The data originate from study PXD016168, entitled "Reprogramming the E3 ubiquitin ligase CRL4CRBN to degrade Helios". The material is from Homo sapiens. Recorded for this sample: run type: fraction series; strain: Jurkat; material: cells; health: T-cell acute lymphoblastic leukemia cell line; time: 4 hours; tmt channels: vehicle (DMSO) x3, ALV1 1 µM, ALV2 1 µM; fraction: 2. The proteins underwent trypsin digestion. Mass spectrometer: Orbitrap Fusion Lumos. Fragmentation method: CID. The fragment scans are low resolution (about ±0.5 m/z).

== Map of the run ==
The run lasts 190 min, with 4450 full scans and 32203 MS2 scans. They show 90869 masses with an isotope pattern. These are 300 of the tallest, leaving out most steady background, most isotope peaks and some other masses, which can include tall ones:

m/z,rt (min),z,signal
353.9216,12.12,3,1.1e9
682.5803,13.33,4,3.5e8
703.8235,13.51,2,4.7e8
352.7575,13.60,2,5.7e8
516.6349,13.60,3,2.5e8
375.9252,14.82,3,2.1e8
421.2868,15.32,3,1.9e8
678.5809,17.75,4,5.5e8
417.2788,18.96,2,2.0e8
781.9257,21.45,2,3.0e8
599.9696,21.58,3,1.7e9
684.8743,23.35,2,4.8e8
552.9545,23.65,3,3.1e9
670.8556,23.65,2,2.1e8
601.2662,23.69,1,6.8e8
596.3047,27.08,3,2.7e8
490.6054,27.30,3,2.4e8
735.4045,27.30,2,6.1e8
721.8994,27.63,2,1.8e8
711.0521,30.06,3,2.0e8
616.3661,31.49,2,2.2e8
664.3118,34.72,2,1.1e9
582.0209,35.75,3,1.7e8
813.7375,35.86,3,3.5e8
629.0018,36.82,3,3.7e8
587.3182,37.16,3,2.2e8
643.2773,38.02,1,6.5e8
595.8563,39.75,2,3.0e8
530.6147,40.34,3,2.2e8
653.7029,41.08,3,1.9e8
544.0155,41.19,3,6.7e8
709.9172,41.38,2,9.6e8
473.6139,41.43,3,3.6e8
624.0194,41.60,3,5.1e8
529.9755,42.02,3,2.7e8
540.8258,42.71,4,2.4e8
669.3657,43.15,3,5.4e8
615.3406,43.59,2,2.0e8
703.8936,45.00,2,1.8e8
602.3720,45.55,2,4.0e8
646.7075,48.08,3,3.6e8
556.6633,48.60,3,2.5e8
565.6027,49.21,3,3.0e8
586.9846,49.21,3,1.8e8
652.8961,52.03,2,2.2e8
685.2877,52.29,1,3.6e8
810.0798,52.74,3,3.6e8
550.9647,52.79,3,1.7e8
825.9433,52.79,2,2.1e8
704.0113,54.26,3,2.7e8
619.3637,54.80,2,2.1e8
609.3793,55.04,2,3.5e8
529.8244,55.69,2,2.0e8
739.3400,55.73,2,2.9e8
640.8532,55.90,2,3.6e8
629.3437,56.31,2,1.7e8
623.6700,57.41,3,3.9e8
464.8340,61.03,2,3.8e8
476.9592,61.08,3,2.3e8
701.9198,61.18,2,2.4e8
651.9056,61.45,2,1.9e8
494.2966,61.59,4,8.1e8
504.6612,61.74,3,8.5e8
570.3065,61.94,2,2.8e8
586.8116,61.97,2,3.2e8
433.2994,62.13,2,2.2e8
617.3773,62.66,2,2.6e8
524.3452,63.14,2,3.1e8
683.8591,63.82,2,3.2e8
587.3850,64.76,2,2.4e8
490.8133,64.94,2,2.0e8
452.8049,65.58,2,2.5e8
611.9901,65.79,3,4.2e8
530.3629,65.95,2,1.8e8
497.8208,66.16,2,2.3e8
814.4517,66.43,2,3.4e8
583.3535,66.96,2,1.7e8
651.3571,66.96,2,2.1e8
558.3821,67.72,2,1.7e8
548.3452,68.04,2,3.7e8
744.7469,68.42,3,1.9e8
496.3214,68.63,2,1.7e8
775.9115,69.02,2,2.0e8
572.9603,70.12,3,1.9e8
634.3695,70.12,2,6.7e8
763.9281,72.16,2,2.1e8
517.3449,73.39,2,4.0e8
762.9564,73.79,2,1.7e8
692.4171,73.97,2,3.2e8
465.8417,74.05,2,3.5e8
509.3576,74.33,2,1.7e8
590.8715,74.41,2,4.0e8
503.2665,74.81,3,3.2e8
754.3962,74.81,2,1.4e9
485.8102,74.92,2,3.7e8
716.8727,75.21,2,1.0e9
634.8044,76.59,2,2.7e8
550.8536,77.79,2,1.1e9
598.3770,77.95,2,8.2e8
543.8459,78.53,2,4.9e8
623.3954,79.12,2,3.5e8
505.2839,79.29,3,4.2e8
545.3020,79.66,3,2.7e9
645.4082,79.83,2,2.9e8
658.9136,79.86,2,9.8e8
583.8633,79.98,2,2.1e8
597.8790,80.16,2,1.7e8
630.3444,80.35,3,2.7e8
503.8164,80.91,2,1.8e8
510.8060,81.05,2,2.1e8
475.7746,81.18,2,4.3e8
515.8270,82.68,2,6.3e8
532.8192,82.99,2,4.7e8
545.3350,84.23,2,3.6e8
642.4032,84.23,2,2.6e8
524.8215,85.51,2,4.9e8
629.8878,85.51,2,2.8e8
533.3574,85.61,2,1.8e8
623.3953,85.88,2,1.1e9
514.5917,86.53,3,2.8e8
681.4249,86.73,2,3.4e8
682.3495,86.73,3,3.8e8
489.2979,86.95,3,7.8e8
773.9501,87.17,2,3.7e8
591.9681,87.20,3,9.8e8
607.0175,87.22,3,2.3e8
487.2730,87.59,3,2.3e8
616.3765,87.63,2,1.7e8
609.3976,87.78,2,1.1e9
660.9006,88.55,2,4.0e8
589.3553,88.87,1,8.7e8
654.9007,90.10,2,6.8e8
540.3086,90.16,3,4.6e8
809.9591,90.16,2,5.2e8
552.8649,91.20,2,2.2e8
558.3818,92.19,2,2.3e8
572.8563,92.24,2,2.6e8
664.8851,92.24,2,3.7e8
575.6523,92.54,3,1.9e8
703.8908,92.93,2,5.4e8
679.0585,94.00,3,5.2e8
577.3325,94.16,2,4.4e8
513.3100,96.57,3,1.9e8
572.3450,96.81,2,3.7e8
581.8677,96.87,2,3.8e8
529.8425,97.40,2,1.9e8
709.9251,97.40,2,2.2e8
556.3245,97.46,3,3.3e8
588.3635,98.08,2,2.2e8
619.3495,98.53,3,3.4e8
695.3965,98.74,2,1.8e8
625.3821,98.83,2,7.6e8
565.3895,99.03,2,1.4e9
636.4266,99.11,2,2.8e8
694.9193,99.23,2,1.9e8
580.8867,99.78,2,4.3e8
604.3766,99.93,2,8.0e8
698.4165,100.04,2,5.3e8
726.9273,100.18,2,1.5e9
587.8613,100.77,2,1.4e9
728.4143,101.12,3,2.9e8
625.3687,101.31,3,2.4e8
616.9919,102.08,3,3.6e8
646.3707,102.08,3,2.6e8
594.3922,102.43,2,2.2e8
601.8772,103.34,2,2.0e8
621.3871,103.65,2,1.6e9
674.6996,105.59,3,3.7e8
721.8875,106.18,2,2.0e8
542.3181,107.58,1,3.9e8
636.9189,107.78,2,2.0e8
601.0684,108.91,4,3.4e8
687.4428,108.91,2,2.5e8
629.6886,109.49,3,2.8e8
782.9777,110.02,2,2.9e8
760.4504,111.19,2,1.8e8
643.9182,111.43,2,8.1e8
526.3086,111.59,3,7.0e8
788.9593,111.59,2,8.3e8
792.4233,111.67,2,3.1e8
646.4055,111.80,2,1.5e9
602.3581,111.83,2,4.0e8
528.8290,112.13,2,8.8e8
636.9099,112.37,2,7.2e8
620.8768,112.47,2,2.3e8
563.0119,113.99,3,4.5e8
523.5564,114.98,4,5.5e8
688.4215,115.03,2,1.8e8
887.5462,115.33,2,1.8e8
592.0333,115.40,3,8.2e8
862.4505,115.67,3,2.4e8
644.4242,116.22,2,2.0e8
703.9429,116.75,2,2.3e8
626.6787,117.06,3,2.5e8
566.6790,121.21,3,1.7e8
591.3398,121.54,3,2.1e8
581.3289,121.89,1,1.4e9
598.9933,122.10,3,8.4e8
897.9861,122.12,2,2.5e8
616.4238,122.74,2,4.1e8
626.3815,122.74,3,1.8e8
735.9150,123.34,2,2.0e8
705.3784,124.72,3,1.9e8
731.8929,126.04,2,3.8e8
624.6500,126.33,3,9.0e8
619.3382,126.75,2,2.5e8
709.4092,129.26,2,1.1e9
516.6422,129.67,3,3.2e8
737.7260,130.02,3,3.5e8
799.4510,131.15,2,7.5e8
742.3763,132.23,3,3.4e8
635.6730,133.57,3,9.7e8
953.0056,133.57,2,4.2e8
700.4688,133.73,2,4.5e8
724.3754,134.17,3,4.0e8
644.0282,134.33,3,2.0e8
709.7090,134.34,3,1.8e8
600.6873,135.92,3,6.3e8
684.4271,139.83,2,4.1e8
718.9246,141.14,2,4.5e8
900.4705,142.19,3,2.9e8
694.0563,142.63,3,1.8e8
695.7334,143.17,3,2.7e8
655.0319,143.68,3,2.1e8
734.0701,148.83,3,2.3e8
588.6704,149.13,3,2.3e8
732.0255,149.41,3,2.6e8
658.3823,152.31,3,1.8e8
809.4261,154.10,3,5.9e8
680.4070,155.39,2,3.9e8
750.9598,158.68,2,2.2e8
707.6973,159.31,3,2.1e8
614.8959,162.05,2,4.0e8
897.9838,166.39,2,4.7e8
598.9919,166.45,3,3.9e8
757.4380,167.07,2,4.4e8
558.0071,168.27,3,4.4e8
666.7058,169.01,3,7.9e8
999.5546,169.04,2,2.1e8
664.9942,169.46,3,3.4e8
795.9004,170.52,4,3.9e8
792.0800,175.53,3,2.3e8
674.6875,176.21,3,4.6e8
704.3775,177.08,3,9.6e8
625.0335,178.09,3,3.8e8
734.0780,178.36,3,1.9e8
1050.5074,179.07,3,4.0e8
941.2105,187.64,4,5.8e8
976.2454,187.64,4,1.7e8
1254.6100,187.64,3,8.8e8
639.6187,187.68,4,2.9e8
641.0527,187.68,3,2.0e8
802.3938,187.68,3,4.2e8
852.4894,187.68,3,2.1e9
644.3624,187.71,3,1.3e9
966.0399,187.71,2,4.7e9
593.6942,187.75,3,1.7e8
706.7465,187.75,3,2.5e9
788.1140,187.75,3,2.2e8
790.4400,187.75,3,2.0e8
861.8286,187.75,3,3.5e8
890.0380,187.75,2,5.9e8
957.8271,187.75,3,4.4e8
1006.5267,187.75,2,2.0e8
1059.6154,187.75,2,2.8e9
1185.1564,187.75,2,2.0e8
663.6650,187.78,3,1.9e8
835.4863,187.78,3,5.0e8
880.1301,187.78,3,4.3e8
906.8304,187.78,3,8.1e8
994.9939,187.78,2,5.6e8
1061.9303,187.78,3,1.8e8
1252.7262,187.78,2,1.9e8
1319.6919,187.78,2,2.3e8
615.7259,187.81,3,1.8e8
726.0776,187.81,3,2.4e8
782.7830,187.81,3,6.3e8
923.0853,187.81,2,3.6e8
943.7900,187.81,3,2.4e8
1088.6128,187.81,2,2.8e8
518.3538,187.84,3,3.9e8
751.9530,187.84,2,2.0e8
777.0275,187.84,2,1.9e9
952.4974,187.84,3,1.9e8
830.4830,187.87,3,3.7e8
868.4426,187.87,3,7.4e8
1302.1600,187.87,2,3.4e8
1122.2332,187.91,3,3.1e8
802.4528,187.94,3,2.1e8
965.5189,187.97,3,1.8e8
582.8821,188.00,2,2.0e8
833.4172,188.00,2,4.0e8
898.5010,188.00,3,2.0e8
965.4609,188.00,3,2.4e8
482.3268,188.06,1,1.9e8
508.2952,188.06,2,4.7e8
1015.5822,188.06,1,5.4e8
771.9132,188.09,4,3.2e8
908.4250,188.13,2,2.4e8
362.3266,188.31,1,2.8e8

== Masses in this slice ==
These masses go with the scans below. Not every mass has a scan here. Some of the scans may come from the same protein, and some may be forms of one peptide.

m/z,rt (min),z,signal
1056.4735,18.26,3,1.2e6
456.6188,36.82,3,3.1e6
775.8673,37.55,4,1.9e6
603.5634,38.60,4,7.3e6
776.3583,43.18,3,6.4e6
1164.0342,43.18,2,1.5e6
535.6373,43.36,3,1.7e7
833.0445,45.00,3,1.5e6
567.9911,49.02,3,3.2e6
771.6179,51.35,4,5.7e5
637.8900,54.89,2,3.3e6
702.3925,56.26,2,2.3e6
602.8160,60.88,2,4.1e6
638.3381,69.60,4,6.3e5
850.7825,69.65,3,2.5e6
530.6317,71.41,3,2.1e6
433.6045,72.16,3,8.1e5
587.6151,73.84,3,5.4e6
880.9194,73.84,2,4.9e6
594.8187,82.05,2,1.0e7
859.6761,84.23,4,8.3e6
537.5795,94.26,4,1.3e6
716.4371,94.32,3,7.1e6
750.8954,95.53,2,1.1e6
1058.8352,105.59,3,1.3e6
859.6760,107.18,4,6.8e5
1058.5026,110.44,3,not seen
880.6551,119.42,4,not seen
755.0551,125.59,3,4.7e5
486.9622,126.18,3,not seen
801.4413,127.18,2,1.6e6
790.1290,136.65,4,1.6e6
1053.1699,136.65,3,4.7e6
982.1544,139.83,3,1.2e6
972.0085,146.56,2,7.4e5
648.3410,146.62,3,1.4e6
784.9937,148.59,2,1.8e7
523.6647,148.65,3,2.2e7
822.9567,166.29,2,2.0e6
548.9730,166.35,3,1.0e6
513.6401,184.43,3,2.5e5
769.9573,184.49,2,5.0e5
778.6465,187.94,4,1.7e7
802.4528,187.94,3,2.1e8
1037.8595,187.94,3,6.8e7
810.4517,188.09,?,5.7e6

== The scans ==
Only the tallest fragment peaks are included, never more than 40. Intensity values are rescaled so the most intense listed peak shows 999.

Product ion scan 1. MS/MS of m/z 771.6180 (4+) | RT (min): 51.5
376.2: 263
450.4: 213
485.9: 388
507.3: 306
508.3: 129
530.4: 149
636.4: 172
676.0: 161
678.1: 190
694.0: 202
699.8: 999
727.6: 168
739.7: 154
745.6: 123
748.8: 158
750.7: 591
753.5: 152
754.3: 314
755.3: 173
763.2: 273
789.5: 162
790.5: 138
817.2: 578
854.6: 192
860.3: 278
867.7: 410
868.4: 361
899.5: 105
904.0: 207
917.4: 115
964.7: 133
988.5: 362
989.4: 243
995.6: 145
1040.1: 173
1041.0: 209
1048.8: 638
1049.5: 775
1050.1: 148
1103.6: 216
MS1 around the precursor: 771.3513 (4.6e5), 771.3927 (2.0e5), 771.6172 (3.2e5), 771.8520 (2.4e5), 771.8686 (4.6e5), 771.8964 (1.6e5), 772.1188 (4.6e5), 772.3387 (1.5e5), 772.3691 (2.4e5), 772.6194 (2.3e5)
Candidate: (+229.16)-GVEEEGSAPAGC(+57.02)GFRPASSENEEMK(+229.16), probability 90%
Fragment ions:
376.2: y1
507.3: y2
636.4: y3
676.0: y10++
964.7: y15++
1048.8: y17++
699.8: y17+++
917.4: b7
988.5: b8
789.5: b14++
867.7: b15++
899.5: b7-H2O
508.3: y2 isotope
989.4: b8 isotope

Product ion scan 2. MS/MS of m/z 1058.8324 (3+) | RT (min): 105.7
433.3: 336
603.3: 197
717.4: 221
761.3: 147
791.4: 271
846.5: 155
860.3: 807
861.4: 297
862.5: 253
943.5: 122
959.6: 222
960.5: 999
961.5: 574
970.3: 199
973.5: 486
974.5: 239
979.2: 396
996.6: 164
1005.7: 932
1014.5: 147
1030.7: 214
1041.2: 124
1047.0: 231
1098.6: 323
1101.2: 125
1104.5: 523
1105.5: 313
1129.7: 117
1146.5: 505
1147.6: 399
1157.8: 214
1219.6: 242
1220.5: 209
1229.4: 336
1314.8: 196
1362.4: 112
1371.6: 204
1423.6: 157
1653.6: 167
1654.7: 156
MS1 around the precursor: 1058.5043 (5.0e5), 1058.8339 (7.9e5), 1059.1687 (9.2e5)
Candidate: (+229.16)-TDEDAVLMDGM(+15.99)TESDTASVN(+0.98)ENGLGK(+229.16), probability 70%; (+229.16)-TDEDAVLM(+15.99)DGMTESDTASVN(+0.98)ENGLGK(+229.16), probability 10%; (+229.16)-TDEDAVLMDGM(+15.99)TESDTASVNENGLGK(+229.16) at M+1, probability 5%
Fragment ions (top candidate):
433.3: y2
603.3: y4
717.4: y5
846.5: y6
961.5: y7
1147.6: y9
1157.8: y20++
860.3: b6
973.5: b7
1104.5: b8
1219.6: b9
1423.6: b11
1653.6: b13
979.2: b16++
1014.5: b17++
1229.4: b21++
1371.6: b24++
943.5: y7-H2O
1129.7: y9-H2O
1005.7: b17-H2O++
1098.6: b19-H2O++
761.3: b5 or y13++
861.4: b6 isotope
974.5: b7 isotope
1105.5: b8 isotope
1220.5: b9 isotope
1654.7: b13 isotope

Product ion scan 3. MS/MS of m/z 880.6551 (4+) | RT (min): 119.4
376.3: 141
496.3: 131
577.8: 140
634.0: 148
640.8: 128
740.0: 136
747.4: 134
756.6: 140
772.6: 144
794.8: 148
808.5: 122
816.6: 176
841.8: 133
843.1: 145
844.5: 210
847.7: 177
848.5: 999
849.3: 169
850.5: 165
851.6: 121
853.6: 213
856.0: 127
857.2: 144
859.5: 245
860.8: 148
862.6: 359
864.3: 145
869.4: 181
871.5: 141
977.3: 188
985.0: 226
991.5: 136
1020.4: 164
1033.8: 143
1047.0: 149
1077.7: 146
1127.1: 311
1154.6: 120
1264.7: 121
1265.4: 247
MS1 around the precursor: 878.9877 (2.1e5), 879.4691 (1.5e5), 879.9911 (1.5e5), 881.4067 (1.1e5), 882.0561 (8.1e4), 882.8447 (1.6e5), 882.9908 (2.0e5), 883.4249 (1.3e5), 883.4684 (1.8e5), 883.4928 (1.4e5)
Candidate: (+229.16)-C(+57.02)SASENLYLDALS(+79.97)LDDEPEEPPAHRPER, probability 55%
Fragment ions:
862.6: y7
977.3: y16++
1033.8: y17++
1127.1: y19++
1265.4: y21++
991.5: b7
1154.6: b8
747.4: y6-H2O
844.5: y7-H2O
985.0: y17-H3PO4++

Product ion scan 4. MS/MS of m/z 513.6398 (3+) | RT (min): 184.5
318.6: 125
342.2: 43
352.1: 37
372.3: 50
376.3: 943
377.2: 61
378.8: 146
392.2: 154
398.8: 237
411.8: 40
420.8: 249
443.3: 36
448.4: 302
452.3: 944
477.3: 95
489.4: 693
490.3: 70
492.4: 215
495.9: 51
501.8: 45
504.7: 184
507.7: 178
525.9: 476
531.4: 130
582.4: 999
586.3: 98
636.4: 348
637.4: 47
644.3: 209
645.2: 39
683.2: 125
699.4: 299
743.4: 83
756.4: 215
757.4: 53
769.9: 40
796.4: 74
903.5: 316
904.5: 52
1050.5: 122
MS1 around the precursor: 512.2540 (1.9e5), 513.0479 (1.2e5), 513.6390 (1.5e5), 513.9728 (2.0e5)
Candidate: (+229.16)-ADGLLGM(+15.99)FLK(+229.16), probability 99%
Fragment ions:
376.3: y1
489.4: y2
636.4: y3
392.2: y4++
420.8: y5++
477.3: y6++
586.3: b4
699.4: b5
756.4: b6
378.8: b6++
903.5: b7
452.3: b7++
1050.5: b8
525.9: b8++
582.4: b9++
411.8: y5-H2O++
443.3: b7-H2O++
507.7: p-H2O+++
377.2: y1 isotope
490.3: y2 isotope
637.4: y3 isotope
757.4: b6 isotope
904.5: b7 isotope

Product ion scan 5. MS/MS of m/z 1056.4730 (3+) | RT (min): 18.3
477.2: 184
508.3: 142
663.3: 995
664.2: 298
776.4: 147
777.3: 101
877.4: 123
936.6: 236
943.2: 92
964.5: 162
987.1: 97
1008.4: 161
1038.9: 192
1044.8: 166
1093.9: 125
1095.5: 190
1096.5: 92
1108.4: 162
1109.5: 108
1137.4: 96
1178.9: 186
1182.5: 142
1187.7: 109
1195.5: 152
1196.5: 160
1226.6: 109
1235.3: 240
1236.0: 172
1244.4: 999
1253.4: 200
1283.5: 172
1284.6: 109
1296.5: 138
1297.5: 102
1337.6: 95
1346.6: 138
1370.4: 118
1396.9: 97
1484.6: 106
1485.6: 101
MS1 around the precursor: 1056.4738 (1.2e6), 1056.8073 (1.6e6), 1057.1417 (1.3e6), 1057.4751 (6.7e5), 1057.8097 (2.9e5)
Candidate: (+229.16)-DYPSNTTSSTSNSGNETSGSSTIGETSNR, probability 99%
Fragment ions:
477.2: y4
663.3: y6
776.4: y7
877.4: y8
964.5: y9
1108.4: y11
1195.5: y12
1296.5: y13
943.2: y19++
508.3: b2
1008.4: b7
1095.5: b8
1182.5: b9
1283.5: b10
1484.6: b12
936.6: b16++
987.1: b17++
1196.5: b22++
1253.4: b23++
1396.9: b26++
1187.7: b22-H2O++
1244.4: b23-H2O++
664.2: y6 isotope
1096.5: b8 isotope
1109.5: y11 isotope
1284.6: b10 isotope
1297.5: y13 isotope
1485.6: b12 isotope

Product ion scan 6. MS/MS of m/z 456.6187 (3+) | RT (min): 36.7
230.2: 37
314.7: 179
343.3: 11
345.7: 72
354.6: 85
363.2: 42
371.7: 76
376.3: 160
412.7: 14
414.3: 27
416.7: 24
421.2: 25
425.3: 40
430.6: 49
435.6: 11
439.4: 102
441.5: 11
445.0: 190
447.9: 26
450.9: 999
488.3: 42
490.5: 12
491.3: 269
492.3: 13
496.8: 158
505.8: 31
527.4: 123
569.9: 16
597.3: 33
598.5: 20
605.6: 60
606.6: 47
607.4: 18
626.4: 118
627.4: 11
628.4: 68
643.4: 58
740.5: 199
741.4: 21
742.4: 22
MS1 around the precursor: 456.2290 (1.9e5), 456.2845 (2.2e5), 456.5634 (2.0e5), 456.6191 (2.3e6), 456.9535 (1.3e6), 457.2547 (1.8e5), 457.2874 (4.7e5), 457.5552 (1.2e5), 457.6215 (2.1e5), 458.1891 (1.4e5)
Candidate: (+229.16)-IAIVNHDK(+229.16), probability 99%
Fragment ions:
376.3: y1
491.3: y2
628.4: y3
314.7: y3++
742.4: y4
371.7: y4++
421.2: y5++
343.3: b1
414.3: b2
527.4: b3
626.4: b4
740.5: b5
439.4: b6++
496.8: b7++
450.9: p-H2O+++
492.3: y2 isotope
627.4: b4 isotope
741.4: b5 isotope

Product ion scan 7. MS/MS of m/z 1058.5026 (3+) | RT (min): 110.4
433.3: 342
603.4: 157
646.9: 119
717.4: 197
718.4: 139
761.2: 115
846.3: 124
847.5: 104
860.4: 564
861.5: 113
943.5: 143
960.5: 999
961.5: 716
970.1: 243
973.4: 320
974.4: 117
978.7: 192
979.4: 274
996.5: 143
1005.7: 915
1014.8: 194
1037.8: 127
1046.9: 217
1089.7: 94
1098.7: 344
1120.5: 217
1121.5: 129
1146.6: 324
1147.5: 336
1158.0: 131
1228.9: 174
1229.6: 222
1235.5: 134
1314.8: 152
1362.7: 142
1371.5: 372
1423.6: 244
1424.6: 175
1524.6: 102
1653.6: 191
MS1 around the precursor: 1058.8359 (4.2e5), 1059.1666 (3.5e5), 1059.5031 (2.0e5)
Candidate: (+229.16)-TDEDAVLM(+15.99)DGMTESDTASVNENGLGK(+229.16), probability 98%
Fragment ions:
433.3: y2
603.4: y4
717.4: y5
960.5: y7
1146.6: y9
1158.0: y20++
860.4: b6
973.4: b7
1120.5: b8
1235.5: b9
646.9: b10++
1423.6: b11
1524.6: b12
1653.6: b13
979.4: b16++
1014.8: b17++
1228.9: b21++
1314.8: b23++
1371.5: b24++
943.5: y7-NH3
1005.7: b17-H2O++
1098.7: b19-H2O++
761.2: y13++ or b5
970.1: y17++ or b16-H2O++
861.5: b6 isotope
961.5: y7 isotope
974.4: b7 isotope
1121.5: b8 isotope
1424.6: b11 isotope

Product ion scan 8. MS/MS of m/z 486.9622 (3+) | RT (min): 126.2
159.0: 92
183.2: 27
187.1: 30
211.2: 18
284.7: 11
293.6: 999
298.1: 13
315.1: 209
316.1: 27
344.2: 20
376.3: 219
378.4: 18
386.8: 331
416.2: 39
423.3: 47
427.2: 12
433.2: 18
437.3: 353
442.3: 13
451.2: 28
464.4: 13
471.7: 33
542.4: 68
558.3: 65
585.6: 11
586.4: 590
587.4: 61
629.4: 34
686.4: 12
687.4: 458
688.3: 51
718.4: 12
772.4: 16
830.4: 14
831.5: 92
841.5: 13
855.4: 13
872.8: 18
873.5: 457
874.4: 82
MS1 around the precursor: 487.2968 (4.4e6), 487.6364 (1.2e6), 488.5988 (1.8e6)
Candidate: (+229.16)-QSIEWPLK(+229.16), probability 98%
Fragment ions:
376.3: y1
586.4: y3
293.6: y3++
386.8: y4++
451.2: y5++
558.3: b3
687.4: b4
344.2: b4++
873.5: b5
437.3: b5++
159.0: imm(W)
587.4: y3 isotope
688.3: b4 isotope
874.4: b5 isotope

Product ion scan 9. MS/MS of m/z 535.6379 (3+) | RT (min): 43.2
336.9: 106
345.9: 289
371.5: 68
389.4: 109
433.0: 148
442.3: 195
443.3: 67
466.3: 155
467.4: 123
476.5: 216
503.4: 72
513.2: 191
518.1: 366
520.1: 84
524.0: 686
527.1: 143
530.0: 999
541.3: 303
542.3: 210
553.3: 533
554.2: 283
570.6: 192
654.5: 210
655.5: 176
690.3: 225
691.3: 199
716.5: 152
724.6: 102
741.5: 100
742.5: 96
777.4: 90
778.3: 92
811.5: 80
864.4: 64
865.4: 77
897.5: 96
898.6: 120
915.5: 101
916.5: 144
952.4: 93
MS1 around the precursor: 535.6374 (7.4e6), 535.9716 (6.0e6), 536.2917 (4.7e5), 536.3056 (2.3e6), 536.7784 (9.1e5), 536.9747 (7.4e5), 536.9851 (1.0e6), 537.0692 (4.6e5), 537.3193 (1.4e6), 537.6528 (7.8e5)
Candidate: (+229.16)-VIVLSSSHSYQR, probability 99%
Fragment ions:
466.3: y3
553.3: y4
690.3: y5
777.4: y6
389.4: y6++
864.4: y7
433.0: y7++
476.5: y8++
442.3: b2
541.3: b3
654.5: b4
741.5: b5
371.5: b5++
915.5: b7
527.1: b8++
570.6: b9++
897.5: b7-H2O
518.1: b8-H2O++
530.0: p-H2O+++
443.3: b2 isotope

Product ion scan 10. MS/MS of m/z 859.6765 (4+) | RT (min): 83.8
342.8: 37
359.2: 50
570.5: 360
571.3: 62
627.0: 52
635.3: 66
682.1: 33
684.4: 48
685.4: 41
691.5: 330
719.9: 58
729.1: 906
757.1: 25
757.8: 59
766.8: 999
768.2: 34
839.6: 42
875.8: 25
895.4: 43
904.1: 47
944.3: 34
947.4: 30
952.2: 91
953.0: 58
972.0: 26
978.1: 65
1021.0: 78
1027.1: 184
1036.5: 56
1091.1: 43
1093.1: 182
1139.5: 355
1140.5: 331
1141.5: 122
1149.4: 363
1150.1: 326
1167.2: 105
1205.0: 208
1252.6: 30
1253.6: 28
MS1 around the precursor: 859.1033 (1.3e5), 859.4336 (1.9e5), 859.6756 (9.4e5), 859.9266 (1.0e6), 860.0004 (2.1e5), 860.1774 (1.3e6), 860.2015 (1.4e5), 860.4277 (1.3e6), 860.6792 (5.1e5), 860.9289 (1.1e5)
Candidate: (+229.16)-ENDEDDVHQRPLPQPALLPM(+15.99)SSNTFPSR, probability 90%
Fragment ions:
895.4: y8
1139.5: y10
570.5: y10++
1252.6: y11
627.0: y11++
947.4: b6
839.6: b12++
952.2: b14++
691.5: b16+++
729.1: b17+++
1149.4: b18++
1027.1: b16-H2O++
1253.6: y11 isotope

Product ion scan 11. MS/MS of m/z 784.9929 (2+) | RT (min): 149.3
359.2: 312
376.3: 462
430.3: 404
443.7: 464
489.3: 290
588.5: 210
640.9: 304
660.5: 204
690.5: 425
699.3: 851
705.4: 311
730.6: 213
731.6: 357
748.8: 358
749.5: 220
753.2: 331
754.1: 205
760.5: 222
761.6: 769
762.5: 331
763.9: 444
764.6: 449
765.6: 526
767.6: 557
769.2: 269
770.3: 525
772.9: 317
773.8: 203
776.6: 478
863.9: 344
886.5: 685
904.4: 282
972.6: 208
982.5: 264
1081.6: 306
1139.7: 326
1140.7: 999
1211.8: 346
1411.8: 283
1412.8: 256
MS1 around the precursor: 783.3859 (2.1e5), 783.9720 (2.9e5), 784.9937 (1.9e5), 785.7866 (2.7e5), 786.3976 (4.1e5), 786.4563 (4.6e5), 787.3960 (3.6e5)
Candidate: (+229.16)-EAPAGALAAVLK(+229.16), probability 90%
Fragment ions:
376.3: y1
489.3: y2
588.5: y3
730.6: y5
1139.7: y10
359.2: b1
430.3: b2

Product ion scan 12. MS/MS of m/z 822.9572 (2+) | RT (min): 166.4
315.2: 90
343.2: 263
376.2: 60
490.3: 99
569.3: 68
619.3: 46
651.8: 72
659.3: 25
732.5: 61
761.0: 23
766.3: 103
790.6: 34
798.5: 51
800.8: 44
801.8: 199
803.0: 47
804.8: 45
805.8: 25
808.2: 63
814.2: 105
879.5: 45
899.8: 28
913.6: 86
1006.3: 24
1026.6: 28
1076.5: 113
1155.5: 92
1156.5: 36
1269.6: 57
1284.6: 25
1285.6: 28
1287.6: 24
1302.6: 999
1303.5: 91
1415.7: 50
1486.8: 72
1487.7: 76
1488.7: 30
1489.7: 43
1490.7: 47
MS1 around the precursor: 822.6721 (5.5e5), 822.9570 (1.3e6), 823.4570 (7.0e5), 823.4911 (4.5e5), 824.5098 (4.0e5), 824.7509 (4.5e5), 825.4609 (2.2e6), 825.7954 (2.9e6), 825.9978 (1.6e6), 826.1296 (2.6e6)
Candidate: (+229.16)-LPEYFFENK(+229.16), probability 99%
Fragment ions:
376.2: y1
490.3: y2
619.3: y3
766.3: y4
913.6: y5
1076.5: y6
1302.6: y8
651.8: y8++
343.2: b1
569.3: b3
732.5: b4
879.5: b5
1026.6: b6
1155.5: b7
1269.6: b8
1284.6: y8-H2O
1285.6: y8-NH3
315.2: a1
814.2: p-H2O++
1156.5: b7 isotope
1303.5: y8 isotope

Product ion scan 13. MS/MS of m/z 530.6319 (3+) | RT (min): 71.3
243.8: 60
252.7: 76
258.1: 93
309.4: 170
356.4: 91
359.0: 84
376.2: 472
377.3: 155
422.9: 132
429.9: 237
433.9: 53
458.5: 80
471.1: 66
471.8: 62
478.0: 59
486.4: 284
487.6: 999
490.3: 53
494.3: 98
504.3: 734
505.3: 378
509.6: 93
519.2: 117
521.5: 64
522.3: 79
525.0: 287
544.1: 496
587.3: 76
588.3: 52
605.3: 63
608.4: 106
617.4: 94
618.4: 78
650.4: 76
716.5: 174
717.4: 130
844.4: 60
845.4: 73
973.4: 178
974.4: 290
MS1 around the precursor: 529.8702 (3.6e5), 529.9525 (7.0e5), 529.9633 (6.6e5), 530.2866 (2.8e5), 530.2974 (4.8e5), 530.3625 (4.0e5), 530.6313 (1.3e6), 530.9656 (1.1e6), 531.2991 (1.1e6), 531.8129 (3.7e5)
Candidate: (+229.16)-DELEQELQK(+229.16), probability 99%
Fragment ions:
376.2: y1
504.3: y2
252.7: y2++
617.4: y3
309.4: y3++
587.3: b3
716.5: b4
359.0: b4++
844.4: b5
422.9: b5++
973.4: b6
487.6: b6++
544.1: b7++
486.4: y2-H2O
525.0: p-H2O+++
377.3: y1 isotope

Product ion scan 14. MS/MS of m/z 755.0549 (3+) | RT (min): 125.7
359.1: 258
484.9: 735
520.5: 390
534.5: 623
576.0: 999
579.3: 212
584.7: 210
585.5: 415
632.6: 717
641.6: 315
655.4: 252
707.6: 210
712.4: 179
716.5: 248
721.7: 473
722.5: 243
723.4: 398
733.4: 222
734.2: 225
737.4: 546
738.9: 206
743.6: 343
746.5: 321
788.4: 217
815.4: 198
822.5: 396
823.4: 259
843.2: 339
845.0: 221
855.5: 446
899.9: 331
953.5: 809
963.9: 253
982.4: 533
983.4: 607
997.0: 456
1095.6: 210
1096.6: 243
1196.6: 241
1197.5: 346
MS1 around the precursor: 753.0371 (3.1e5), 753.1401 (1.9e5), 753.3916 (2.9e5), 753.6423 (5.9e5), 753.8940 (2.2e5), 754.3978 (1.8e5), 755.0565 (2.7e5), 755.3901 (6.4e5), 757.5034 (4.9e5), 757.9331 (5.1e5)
Candidate: (+229.16)-SSHLGQEVTLC(+57.02)GWIQYR, probability 99%
Fragment ions:
579.3: y4
822.5: y6
982.4: y7
1095.6: y8
1196.6: y9
484.9: b7++
534.5: b8++
584.7: b9++
641.6: b10++
721.7: b11++
843.2: b13++
899.9: b14++
963.9: b15++
712.4: b11-H2O++
823.4: y6 isotope

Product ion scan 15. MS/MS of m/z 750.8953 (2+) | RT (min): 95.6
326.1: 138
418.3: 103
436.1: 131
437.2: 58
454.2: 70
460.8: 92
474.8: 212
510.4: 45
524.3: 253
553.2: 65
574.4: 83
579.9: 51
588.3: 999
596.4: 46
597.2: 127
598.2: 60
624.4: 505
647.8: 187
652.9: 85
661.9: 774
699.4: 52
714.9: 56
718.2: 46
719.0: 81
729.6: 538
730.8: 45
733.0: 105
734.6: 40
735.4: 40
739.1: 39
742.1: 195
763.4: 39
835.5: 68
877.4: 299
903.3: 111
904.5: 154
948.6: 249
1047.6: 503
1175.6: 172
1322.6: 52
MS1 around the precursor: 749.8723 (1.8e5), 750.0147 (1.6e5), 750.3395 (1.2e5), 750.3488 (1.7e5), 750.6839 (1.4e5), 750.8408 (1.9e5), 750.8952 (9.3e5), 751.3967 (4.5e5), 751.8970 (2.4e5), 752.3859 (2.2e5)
Candidate: (+229.16)-LSGHPNIVQFC(+57.02), probability 99%
Fragment ions:
326.1: y2
454.2: y3
553.2: y4
877.4: y7
624.4: b4
835.5: b6
418.3: b6++
948.6: b7
474.8: b7++
1047.6: b8
524.3: b8++
1175.6: b9
588.3: b9++
1322.6: b10
661.9: b10++
436.1: y3-H2O
763.4: y6-NH3
652.9: b10-H2O++
596.4: a4
742.1: p-H2O++

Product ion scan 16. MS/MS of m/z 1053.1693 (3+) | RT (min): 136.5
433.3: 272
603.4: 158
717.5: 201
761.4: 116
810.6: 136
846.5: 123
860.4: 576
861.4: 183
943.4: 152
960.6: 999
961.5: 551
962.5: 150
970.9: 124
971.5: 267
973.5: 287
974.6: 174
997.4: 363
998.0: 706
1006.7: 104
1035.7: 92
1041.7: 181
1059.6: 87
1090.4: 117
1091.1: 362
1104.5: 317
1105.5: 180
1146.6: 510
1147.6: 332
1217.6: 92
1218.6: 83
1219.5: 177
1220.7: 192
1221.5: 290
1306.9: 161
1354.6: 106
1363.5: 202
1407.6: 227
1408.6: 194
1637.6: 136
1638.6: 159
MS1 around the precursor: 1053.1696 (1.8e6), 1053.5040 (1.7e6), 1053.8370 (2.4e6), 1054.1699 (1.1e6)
Compared with scan 7, this peptide measures about 16.00 Da lighter. The peaks in common include that scan's b6, b7, y2, y4, y5, y7 and y9. Shifted by that mass, divided by the ion's charge: scan 7's b8 to 1104.5, b9 to 1219.5, b11 to 1407.6, b13 to 1637.6, b17++ to 1006.7.
Candidate: (+229.16)-TDEDAVLMDGMTESDTASVNENGLGK(+229.16), probability 99%
Fragment ions:
433.3: y2
603.4: y4
717.5: y5
846.5: y6
960.6: y7
1059.6: y8
1146.6: y9
1217.6: y10
761.4: b5
860.4: b6
973.5: b7
1104.5: b8
1219.5: b9
1407.6: b11
1637.6: b13
970.9: b16++
1006.7: b17++
1221.5: b21++
1306.9: b23++
1363.5: b24++
943.4: y7-NH3
810.6: b13-H2O++
997.4: b17-H2O++
1090.4: b19-H2O++
861.4: b6 isotope
961.5: y7 isotope
974.6: b7 isotope
1105.5: b8 isotope
1147.6: y9 isotope
1218.6: y10 isotope
1408.6: b11 isotope
1638.6: b13 isotope

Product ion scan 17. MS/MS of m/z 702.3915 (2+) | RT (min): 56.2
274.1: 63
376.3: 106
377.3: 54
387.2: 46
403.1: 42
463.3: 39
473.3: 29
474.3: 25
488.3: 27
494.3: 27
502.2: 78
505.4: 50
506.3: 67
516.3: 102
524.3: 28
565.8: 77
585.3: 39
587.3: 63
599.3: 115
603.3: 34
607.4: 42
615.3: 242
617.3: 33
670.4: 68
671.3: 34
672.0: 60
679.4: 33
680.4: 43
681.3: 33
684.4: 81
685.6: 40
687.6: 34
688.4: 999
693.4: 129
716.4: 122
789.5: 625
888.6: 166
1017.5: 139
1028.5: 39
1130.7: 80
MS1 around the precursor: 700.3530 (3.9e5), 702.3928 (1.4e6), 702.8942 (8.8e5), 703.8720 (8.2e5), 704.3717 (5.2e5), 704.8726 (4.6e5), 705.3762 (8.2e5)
Candidate: LC(+57.02)IEVTPQSK(+229.16), probability 99%
Fragment ions:
376.3: y1
463.3: y2
688.4: y4
789.5: y5
888.6: y6
1017.5: y7
1130.7: y8
565.8: y8++
274.1: b2
387.2: b3
516.3: b4
615.3: b5
716.4: b6
1028.5: b9
670.4: y4-H2O
488.3: a4
587.3: a5
693.4: p-H2O++
671.3: y4-H2O isotope

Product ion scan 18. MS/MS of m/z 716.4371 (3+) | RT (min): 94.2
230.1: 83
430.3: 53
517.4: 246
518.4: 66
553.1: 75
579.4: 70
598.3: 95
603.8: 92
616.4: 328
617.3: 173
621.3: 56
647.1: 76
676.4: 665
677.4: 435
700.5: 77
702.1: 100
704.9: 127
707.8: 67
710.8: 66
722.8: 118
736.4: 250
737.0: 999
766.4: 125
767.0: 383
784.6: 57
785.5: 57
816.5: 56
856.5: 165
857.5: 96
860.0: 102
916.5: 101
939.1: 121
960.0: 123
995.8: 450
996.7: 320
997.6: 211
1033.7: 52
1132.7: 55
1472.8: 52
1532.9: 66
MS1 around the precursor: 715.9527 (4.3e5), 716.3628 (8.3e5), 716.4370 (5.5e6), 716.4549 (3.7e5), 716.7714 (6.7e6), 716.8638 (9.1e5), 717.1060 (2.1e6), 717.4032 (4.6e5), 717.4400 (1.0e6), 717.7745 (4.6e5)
Candidate: (+229.16)-SLSVPAASTAK(+229.16)PPPLPR, probability 99%
Fragment ions:
579.4: y5
676.4: y6
1033.7: y7
553.1: y8++
603.8: y9++
647.1: y10++
816.5: y14++
860.0: y15++
916.5: y16++
430.3: b2
517.4: b3
616.4: b4
784.6: b6
736.4: b11++
785.5: b12++
939.1: b15++
598.3: b4-H2O
766.4: y13++ or b6-H2O
710.8: p-H2O+++
518.4: b3 isotope
617.3: b4 isotope

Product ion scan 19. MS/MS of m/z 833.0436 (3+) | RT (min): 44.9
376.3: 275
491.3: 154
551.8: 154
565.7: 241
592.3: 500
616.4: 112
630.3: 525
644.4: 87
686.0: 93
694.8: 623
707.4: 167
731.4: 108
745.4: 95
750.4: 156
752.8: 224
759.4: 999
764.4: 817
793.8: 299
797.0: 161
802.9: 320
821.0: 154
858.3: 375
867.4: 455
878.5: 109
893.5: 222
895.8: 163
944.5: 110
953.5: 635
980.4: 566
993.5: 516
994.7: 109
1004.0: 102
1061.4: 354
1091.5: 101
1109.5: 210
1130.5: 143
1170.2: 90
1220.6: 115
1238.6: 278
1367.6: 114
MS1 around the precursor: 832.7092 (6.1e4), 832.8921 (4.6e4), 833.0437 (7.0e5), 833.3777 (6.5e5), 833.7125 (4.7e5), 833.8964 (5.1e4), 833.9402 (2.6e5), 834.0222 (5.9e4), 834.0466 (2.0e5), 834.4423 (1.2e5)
Candidate: (+229.16)-NNWSFDHEEESEGDTDK(+229.16), probability 99%
Fragment ions:
376.3: y1
491.3: y2
592.3: y3
707.4: y4
764.4: y5
893.5: y6
980.4: y7
1109.5: y8
1238.6: y9
1367.6: y10
752.8: y11++
644.4: b3
731.4: b4
878.5: b5
993.5: b6
1130.5: b7
565.7: b7++
630.3: b8++
694.8: b9++
759.4: b10++
802.9: b11++
867.4: b12++
895.8: b13++
953.5: b14++
1004.0: b15++
1061.4: b16++
1091.5: y8-H2O
1220.6: y9-H2O
686.0: b9-H2O++
750.4: b10-H2O++
793.8: b11-H2O++
858.3: b12-H2O++
944.5: b14-H2O++
616.4: a3

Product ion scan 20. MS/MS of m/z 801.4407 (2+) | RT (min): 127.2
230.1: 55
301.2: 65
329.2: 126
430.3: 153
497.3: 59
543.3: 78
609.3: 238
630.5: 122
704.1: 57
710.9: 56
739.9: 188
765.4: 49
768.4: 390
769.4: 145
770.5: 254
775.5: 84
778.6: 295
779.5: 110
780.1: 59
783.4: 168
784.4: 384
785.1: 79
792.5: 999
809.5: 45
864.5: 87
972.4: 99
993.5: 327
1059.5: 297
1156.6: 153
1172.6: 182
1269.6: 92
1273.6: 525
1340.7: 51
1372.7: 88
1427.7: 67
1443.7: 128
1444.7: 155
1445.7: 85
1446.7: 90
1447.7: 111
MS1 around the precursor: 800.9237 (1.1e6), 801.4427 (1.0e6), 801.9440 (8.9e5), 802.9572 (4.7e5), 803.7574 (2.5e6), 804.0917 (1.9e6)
Candidate: (+229.16)-VTISYAEYIASR, probability 99%
Fragment ions:
609.3: y5
809.5: y7
972.4: y8
1059.5: y9
1172.6: y10
1273.6: y11
329.2: b1
430.3: b2
543.3: b3
630.5: b4
864.5: b6
993.5: b7
1156.6: b8
1269.6: b9
1340.7: b10
1427.7: b11
775.5: b5-H2O
301.2: a1
765.4: a5
792.5: p-H2O++

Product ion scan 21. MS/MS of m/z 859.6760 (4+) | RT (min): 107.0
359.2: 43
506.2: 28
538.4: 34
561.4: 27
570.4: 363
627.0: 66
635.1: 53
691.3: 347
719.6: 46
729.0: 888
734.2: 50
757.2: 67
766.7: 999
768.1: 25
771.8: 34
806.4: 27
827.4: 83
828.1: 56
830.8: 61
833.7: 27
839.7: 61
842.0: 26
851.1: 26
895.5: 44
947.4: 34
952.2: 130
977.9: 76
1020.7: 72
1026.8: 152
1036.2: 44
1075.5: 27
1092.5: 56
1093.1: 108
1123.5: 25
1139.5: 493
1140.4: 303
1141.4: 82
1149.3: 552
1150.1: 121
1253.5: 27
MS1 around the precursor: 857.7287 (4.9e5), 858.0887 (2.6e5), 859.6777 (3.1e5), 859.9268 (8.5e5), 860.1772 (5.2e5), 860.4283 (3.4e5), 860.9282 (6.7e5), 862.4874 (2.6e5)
Same precursor as scan 10, but 23 min later. Recurring here: that scan's b6, b14++, b16+++, b17+++, b18++, y8, y10 and y11++.
Candidate: (+229.16)-ENDEDDVHQRPLPQPALLPM(+15.99)SSNTFPSR, probability 90%
Fragment ions:
506.2: y4
895.5: y8
1139.5: y10
627.0: y11++
947.4: b6
952.2: b14++
1036.2: b16++
691.3: b16+++
1092.5: b17++
729.0: b17+++
1149.3: b18++
766.7: b18+++
570.4: y10++ or b3-H2O
1026.8: y27+++ or b25+++
1140.4: y10 isotope

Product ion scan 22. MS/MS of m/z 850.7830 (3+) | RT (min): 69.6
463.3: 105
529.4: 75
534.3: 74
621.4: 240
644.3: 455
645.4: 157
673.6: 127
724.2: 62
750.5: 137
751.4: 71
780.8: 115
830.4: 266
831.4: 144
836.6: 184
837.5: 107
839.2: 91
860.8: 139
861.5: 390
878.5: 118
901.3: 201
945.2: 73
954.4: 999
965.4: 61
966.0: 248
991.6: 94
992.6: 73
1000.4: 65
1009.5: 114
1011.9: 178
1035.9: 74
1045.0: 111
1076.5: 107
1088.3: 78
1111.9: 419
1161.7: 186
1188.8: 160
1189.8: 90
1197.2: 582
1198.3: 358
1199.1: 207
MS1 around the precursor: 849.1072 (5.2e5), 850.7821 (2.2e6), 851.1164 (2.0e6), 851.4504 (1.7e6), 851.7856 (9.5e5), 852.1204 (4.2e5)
Candidate: (+229.16)-VAEDGETREETLLQESASK(+229.16), probability 99%
Fragment ions:
463.3: y2
534.3: y3
621.4: y4
750.5: y5
878.5: y6
991.6: y7
860.8: y13++
954.4: y15++
1011.9: y16++
1076.5: y17++
1111.9: y18++
529.4: b3
644.3: b4
830.4: b6
673.6: b10++
780.8: b12++
901.3: b14++
965.4: b15++
1009.5: b16++
1088.3: b18++
945.2: y15-H2O++
645.4: b4 isotope
751.4: y5 isotope
831.4: b6 isotope
992.6: y7 isotope

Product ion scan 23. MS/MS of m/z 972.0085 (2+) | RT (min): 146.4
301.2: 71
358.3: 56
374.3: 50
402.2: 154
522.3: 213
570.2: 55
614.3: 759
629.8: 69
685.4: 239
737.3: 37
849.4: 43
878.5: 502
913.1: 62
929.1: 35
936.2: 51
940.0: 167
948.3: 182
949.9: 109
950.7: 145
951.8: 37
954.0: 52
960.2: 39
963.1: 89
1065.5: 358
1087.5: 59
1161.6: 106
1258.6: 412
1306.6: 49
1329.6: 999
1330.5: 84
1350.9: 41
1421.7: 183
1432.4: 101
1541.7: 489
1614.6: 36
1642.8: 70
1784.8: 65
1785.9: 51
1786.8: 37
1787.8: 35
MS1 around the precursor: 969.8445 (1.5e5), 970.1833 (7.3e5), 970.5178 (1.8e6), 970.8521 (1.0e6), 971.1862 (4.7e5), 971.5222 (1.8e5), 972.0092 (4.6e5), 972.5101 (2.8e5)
Candidate: (+229.16)-ATPDAPPADLQDFLSR, probability 99%
Fragment ions:
522.3: y4
878.5: y7
1161.6: y10
1258.6: y11
629.8: y11++
1329.6: y12
1541.7: y14
1642.8: y15
301.2: b1
402.2: b2
614.3: b4
685.4: b5
950.7: b8
1065.5: b9
1306.6: b11
1421.7: b12
358.3: y3-NH3
374.3: a2
963.1: p-H2O++
951.8: b8 isotope
1330.5: y12 isotope

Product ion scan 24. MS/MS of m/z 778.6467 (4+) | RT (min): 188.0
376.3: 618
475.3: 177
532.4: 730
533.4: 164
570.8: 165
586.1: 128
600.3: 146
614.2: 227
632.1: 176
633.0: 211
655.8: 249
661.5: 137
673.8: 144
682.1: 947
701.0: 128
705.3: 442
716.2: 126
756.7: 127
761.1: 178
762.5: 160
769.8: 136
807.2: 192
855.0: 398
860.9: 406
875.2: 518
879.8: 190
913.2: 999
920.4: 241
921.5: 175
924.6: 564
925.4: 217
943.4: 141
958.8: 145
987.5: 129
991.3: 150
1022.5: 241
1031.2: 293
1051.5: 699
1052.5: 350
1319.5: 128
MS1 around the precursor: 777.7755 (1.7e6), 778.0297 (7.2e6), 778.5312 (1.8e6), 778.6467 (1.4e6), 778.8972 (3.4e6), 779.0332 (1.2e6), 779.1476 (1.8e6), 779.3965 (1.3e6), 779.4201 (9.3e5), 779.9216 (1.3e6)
Candidate: (+229.16)-FEDWLMPILDQMVMEQNTEGVK(+229.16), probability 90%
Fragment ions:
376.3: y1
475.3: y2
532.4: y3
661.5: y4
762.5: y5
633.0: y9++
1031.2: y16++
920.4: b5
1051.5: b6
875.2: b12++
924.6: b13++
1319.5: b20++
987.5: y7-NH3
533.4: y3 isotope
921.5: b5 isotope
1052.5: b6 isotope

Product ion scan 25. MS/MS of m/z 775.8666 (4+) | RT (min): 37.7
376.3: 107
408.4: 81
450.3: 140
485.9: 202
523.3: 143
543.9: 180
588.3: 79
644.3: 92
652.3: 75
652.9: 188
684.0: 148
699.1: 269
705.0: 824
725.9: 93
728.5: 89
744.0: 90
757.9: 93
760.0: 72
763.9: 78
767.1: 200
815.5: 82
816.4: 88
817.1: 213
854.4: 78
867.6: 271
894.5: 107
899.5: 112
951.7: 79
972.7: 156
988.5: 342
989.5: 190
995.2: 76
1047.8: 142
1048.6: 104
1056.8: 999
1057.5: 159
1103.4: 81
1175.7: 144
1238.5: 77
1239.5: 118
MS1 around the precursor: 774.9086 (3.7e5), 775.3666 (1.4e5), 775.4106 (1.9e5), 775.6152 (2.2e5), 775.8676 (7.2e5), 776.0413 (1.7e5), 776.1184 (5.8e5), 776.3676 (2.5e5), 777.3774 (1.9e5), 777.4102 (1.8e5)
Candidate: (+229.16)-GVEEEGSAPAGC(+57.02)GFRPASSENEEM(+15.99)K(+229.16) at M+1, probability 90%
Fragment ions:
376.3: y1
523.3: y2
652.3: y3
684.0: y10++
972.7: y15++
1056.8: y17++
705.0: y17+++
728.5: y18+++
644.3: b4
988.5: b8
867.6: b15++
951.7: b17++
995.2: b18++
1103.4: b20++
899.5: b7-H2O
989.5: b8 isotope

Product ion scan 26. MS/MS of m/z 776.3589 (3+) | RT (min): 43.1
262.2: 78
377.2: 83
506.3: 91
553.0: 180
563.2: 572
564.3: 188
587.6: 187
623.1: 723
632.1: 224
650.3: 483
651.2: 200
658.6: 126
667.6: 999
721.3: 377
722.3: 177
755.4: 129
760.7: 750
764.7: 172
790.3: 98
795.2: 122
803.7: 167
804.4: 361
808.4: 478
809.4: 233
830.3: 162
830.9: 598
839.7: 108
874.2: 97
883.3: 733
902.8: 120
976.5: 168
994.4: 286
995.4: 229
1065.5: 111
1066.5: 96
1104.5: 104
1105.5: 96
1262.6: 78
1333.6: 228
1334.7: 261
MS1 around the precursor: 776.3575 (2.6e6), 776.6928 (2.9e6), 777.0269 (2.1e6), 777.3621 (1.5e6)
Candidate: (+229.16)-SQSGTLDGESAAWSASGEDSR, probability 99%
Fragment ions:
262.2: y2
377.2: y3
506.3: y4
563.2: y5
650.3: y6
721.3: y7
808.4: y8
994.4: y9
1065.5: y10
1104.5: b9
1262.6: b11
632.1: b11++
1333.6: b12
667.6: b12++
760.7: b13++
804.4: b14++
839.7: b15++
883.3: b16++
790.3: y8-H2O
587.6: b10-H2O++
623.1: b11-H2O++
564.3: y5 isotope
651.2: y6 isotope
722.3: y7 isotope
809.4: y8 isotope
995.4: y9 isotope

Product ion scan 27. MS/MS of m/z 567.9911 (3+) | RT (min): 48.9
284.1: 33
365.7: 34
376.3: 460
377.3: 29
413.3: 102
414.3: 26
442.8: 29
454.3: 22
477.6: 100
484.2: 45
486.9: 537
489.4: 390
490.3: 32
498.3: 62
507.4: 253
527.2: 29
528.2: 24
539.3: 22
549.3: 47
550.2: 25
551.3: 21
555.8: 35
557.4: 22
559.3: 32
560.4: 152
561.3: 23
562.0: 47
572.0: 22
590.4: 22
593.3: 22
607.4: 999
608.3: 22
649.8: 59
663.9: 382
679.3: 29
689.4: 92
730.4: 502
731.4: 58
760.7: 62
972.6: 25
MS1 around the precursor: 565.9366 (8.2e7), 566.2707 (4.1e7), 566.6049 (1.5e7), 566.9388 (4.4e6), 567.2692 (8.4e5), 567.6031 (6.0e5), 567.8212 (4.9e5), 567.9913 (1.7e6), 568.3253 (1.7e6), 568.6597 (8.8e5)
Candidate: (+229.16)-HSIYPGEEAIK(+229.16), probability 99%
Fragment ions:
376.3: y1
489.4: y2
560.4: y3
689.4: y4
972.6: y7
486.9: y7++
454.3: b2
284.1: b3++
730.4: b4
365.7: b4++
442.8: b6++
507.4: b7++
572.0: b8++
607.4: b9++
663.9: b10++
549.3: b3-H2O
539.3: a3
377.3: y1 isotope
490.3: y2 isotope
561.3: y3 isotope
731.4: b4 isotope

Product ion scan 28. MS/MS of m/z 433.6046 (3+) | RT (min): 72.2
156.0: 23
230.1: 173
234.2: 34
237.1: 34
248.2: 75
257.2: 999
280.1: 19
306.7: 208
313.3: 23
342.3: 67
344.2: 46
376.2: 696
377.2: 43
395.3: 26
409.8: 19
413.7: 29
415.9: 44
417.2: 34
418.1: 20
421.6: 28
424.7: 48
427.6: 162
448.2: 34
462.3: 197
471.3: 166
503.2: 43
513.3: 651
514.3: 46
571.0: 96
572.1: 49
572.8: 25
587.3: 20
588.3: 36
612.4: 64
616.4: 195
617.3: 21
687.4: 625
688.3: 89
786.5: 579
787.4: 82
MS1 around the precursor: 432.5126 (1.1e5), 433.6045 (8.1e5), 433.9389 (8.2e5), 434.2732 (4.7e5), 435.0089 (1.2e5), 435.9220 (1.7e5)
Candidate: (+229.16)-WSLAVHK(+229.16), probability 99%
Fragment ions:
376.2: y1
513.3: y2
257.2: y2++
612.4: y3
306.7: y3++
342.3: y4++
503.2: b2
616.4: b3
687.4: b4
344.2: b4++
786.5: b5
462.3: b6++
588.3: a3
427.6: p-H2O+++
377.2: y1 isotope
514.3: y2 isotope
617.3: b3 isotope
688.3: b4 isotope
787.4: b5 isotope

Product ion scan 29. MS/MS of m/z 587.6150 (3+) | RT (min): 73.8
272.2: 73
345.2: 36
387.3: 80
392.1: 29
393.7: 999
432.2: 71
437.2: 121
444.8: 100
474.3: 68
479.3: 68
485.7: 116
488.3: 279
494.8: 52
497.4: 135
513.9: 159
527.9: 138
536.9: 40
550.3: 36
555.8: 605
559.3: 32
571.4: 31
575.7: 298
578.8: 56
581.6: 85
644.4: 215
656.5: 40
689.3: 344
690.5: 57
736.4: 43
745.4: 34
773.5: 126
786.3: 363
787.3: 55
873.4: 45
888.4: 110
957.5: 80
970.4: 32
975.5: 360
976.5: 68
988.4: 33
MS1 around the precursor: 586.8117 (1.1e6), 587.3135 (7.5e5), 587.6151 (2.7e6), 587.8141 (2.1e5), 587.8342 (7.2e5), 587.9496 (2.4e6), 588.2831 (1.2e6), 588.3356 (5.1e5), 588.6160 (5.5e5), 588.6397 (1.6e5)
Candidate: (+229.16)-GPLFEDSPPC(+57.02)C(+57.02)PR, probability 99%
Fragment ions:
272.2: y2
432.2: y3
689.3: y5
345.2: y5++
786.3: y6
393.7: y6++
873.4: y7
437.2: y7++
988.4: y8
494.8: y8++
559.3: y9++
497.4: b3
644.4: b4
773.5: b5
888.4: b6
444.8: b6++
975.5: b7
488.3: b7++
536.9: b8++
970.4: y8-H2O
485.7: y8-H2O++
550.3: y9-H2O++
957.5: b7-H2O
527.9: b8-H2O++
656.5: b10-H2O++
736.4: b11-H2O++
581.6: p-H2O+++
787.3: y6 isotope
976.5: b7 isotope

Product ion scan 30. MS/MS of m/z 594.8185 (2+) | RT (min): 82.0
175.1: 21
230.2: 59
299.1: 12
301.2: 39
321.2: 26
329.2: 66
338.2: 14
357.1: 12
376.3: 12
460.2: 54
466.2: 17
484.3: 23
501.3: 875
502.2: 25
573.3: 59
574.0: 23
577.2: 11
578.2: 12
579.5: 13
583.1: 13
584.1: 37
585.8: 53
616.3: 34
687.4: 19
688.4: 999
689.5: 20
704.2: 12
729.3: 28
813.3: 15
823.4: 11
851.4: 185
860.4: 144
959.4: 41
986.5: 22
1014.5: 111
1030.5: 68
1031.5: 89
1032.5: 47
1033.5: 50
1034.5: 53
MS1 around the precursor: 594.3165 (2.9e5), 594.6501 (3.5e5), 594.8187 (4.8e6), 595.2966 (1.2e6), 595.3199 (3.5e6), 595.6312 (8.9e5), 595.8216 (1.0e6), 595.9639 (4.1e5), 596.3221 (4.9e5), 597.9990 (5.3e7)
Candidate: (+229.16)-VMLDYYR, probability 99%
Fragment ions:
175.1: y1
338.2: y2
501.3: y3
616.3: y4
729.3: y5
860.4: y6
329.2: b1
460.2: b2
573.3: b3
688.4: b4
851.4: b5
1014.5: b6
321.2: y2-NH3
484.3: y3-NH3
301.2: a1
986.5: a6
585.8: p-H2O++
502.2: y3 isotope
689.5: b4 isotope

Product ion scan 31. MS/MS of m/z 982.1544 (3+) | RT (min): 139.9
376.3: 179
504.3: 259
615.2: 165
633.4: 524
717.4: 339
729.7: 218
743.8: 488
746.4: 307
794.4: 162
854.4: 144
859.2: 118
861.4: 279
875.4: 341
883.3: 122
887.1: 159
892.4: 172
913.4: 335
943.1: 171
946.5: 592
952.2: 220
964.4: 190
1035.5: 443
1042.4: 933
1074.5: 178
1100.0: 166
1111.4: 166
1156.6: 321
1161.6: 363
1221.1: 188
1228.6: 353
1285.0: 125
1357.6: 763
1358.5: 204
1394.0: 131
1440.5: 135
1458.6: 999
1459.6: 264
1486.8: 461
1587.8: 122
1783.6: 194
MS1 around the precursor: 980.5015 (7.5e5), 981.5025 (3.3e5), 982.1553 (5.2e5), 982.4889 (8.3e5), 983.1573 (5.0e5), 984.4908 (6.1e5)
Candidate: (+229.16)-DQDEPVEWETPDLSQAEIEQK(+229.16), probability 99%
Fragment ions:
376.3: y1
504.3: y2
633.4: y3
746.4: y4
875.4: y5
946.5: y6
1074.5: y7
1161.6: y8
1486.8: y11
743.8: y11++
1587.8: y12
794.4: y12++
859.2: y13++
952.2: y14++
717.4: b4
913.4: b6
1042.4: b7
1228.6: b8
1357.6: b9
1458.6: b10
729.7: b10++
892.4: b13++
1035.5: b16++
1100.0: b17++
1156.6: b18++
1221.1: b19++
1285.0: b20++
943.1: y14-H2O++
1440.5: b10-H2O
883.3: b13-H2O++
1358.5: b9 isotope
1459.6: b10 isotope

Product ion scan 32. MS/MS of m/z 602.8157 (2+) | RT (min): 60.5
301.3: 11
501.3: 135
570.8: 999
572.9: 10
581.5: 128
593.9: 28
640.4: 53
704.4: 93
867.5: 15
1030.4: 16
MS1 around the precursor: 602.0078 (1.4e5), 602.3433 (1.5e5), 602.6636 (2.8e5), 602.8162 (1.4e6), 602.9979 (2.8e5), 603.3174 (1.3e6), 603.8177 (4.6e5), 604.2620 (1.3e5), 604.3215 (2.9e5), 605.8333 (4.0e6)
Compared with scan 30, this peptide measures about 15.99 Da heavier. Shared peaks include scan 30's y3. Shifted by that mass: that scan's b4 to 704.4, b5 to 867.5, b6 to 1030.4.
Candidate: (+229.16)-VM(+15.99)LDYYR, probability 99%
Fragment ions:
501.3: y3
704.4: b4
867.5: b5
1030.4: b6
301.3: a1
593.9: p-H2O++

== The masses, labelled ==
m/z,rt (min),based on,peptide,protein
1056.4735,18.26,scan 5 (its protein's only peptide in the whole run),(+229.16)-DYPSNTTSSTSNSGNETSGSSTIGETSNR,RBM23 (or a close relative) (rests on one peptide)
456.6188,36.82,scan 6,(+229.16)-IAIVNHDK(+229.16),ABCE1
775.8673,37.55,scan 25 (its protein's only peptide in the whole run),(+229.16)-GVEEEGSAPAGC(+57.02)GFRPASSENEEM(+15.99)K(+229.16) at M+1,PPIP5K1 (rests on one peptide)
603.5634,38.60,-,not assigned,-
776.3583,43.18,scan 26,(+229.16)-SQSGTLDGESAAWSASGEDSR,TSC2
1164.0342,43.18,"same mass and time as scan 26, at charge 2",(+229.16)-SQSGTLDGESAAWSASGEDSR,TSC2
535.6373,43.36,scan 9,(+229.16)-VIVLSSSHSYQR,PSMG2
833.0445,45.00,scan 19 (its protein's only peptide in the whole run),(+229.16)-NNWSFDHEEESEGDTDK(+229.16),SENP6 (rests on one peptide)
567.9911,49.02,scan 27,(+229.16)-HSIYPGEEAIK(+229.16),DROSHA
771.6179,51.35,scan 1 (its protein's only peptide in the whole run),(+229.16)-GVEEEGSAPAGC(+57.02)GFRPASSENEEMK(+229.16),PPIP5K1 (rests on one peptide)
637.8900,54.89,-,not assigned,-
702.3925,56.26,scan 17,LC(+57.02)IEVTPQSK(+229.16),ABCE1
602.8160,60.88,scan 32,(+229.16)-VM(+15.99)LDYYR,BICD1 (or a close relative)
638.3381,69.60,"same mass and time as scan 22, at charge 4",(+229.16)-VAEDGETREETLLQESASK(+229.16),BICD1
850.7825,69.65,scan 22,(+229.16)-VAEDGETREETLLQESASK(+229.16),BICD1
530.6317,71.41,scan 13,(+229.16)-DELEQELQK(+229.16),MTCL1
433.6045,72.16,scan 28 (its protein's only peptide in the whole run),(+229.16)-WSLAVHK(+229.16),ZNF689 (rests on one peptide)
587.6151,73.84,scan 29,(+229.16)-GPLFEDSPPC(+57.02)C(+57.02)PR,DROSHA
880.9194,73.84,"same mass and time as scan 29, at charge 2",(+229.16)-GPLFEDSPPC(+57.02)C(+57.02)PR,DROSHA
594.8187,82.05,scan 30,(+229.16)-VMLDYYR,BICD1 (or a close relative)
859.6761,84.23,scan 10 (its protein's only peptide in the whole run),(+229.16)-ENDEDDVHQRPLPQPALLPM(+15.99)SSNTFPSR,LCP2 (rests on one peptide)
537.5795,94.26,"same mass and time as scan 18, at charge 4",(+229.16)-SLSVPAASTAK(+229.16)PPPLPR,TSC2
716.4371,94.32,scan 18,(+229.16)-SLSVPAASTAK(+229.16)PPPLPR,TSC2
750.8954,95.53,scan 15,(+229.16)-LSGHPNIVQFC(+57.02),GAK
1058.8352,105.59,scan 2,(+229.16)-TDEDAVLMDGM(+15.99)TESDTASVN(+0.98)ENGLGK(+229.16) (modification uncertain),a variant or close relative of FXR1
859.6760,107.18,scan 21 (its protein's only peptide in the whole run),(+229.16)-ENDEDDVHQRPLPQPALLPM(+15.99)SSNTFPSR,LCP2 (rests on one peptide)
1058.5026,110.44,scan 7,(+229.16)-TDEDAVLM(+15.99)DGMTESDTASVNENGLGK(+229.16),a variant or close relative of FXR1
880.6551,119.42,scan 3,(+229.16)-C(+57.02)SASENLYLDALS(+79.97)LDDEPEEPPAHRPER (uncertain),"MTCL1, if the peptide is right"
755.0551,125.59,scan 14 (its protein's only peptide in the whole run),(+229.16)-SSHLGQEVTLC(+57.02)GWIQYR,DARS2 (rests on one peptide)
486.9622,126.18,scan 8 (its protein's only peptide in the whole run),(+229.16)-QSIEWPLK(+229.16),AFG2B (rests on one peptide)
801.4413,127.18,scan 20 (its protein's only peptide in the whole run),(+229.16)-VTISYAEYIASR,AMMECR1L (rests on one peptide)
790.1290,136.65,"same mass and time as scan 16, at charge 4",(+229.16)-TDEDAVLMDGMTESDTASVNENGLGK(+229.16),a variant or close relative of FXR1
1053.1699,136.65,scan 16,(+229.16)-TDEDAVLMDGMTESDTASVNENGLGK(+229.16),a variant or close relative of FXR1
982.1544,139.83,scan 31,(+229.16)-DQDEPVEWETPDLSQAEIEQK(+229.16),RASSF1
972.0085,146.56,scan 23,(+229.16)-ATPDAPPADLQDFLSR,DNAJC14
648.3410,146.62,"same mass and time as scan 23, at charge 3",(+229.16)-ATPDAPPADLQDFLSR,DNAJC14
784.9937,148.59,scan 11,(+229.16)-EAPAGALAAVLK(+229.16),DHPS
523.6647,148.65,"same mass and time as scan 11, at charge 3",(+229.16)-EAPAGALAAVLK(+229.16),DHPS
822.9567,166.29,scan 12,(+229.16)-LPEYFFENK(+229.16),FANCD2
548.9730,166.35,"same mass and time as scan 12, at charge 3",(+229.16)-LPEYFFENK(+229.16),FANCD2
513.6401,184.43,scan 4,(+229.16)-ADGLLGM(+15.99)FLK(+229.16),EMC1
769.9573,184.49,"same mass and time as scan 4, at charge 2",(+229.16)-ADGLLGM(+15.99)FLK(+229.16),EMC1
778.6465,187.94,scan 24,(+229.16)-FEDWLMPILDQMVMEQNTEGVK(+229.16),DHPS
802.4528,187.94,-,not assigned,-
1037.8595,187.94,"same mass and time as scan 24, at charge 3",(+229.16)-FEDWLMPILDQMVMEQNTEGVK(+229.16),DHPS
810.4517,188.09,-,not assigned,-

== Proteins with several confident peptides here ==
- Scans 6 and 17: 2 peptides of ATP-binding cassette sub-family E member 1 (ABCE1, P61221). These scans cover residues 8-15 and 37-46 of its 599 residues.
- Scans 11 and 24: 2 peptides of Deoxyhypusine synthase (DHPS, P49366). These scans cover residues 8-19 and 179-200 of its 369 residues.
- Scans 18 and 26: 2 peptides of Tuberin (TSC2, P49815). These scans cover residues 1252-1268 and 1418-1438 of its 1807 residues.
- Scans 22, 30 and 32: 2 peptides of Protein bicaudal D homolog 1 (BICD1, Q96G01). These scans cover residues 83-101 and 533-539 of its 975 residues. 1 of the peptides could also come from a close relative.
- Scans 27 and 29: 2 peptides of Ribonuclease 3 (DROSHA, Q9NRR4). These scans cover residues 549-559 and 666-678 of its 1374 residues.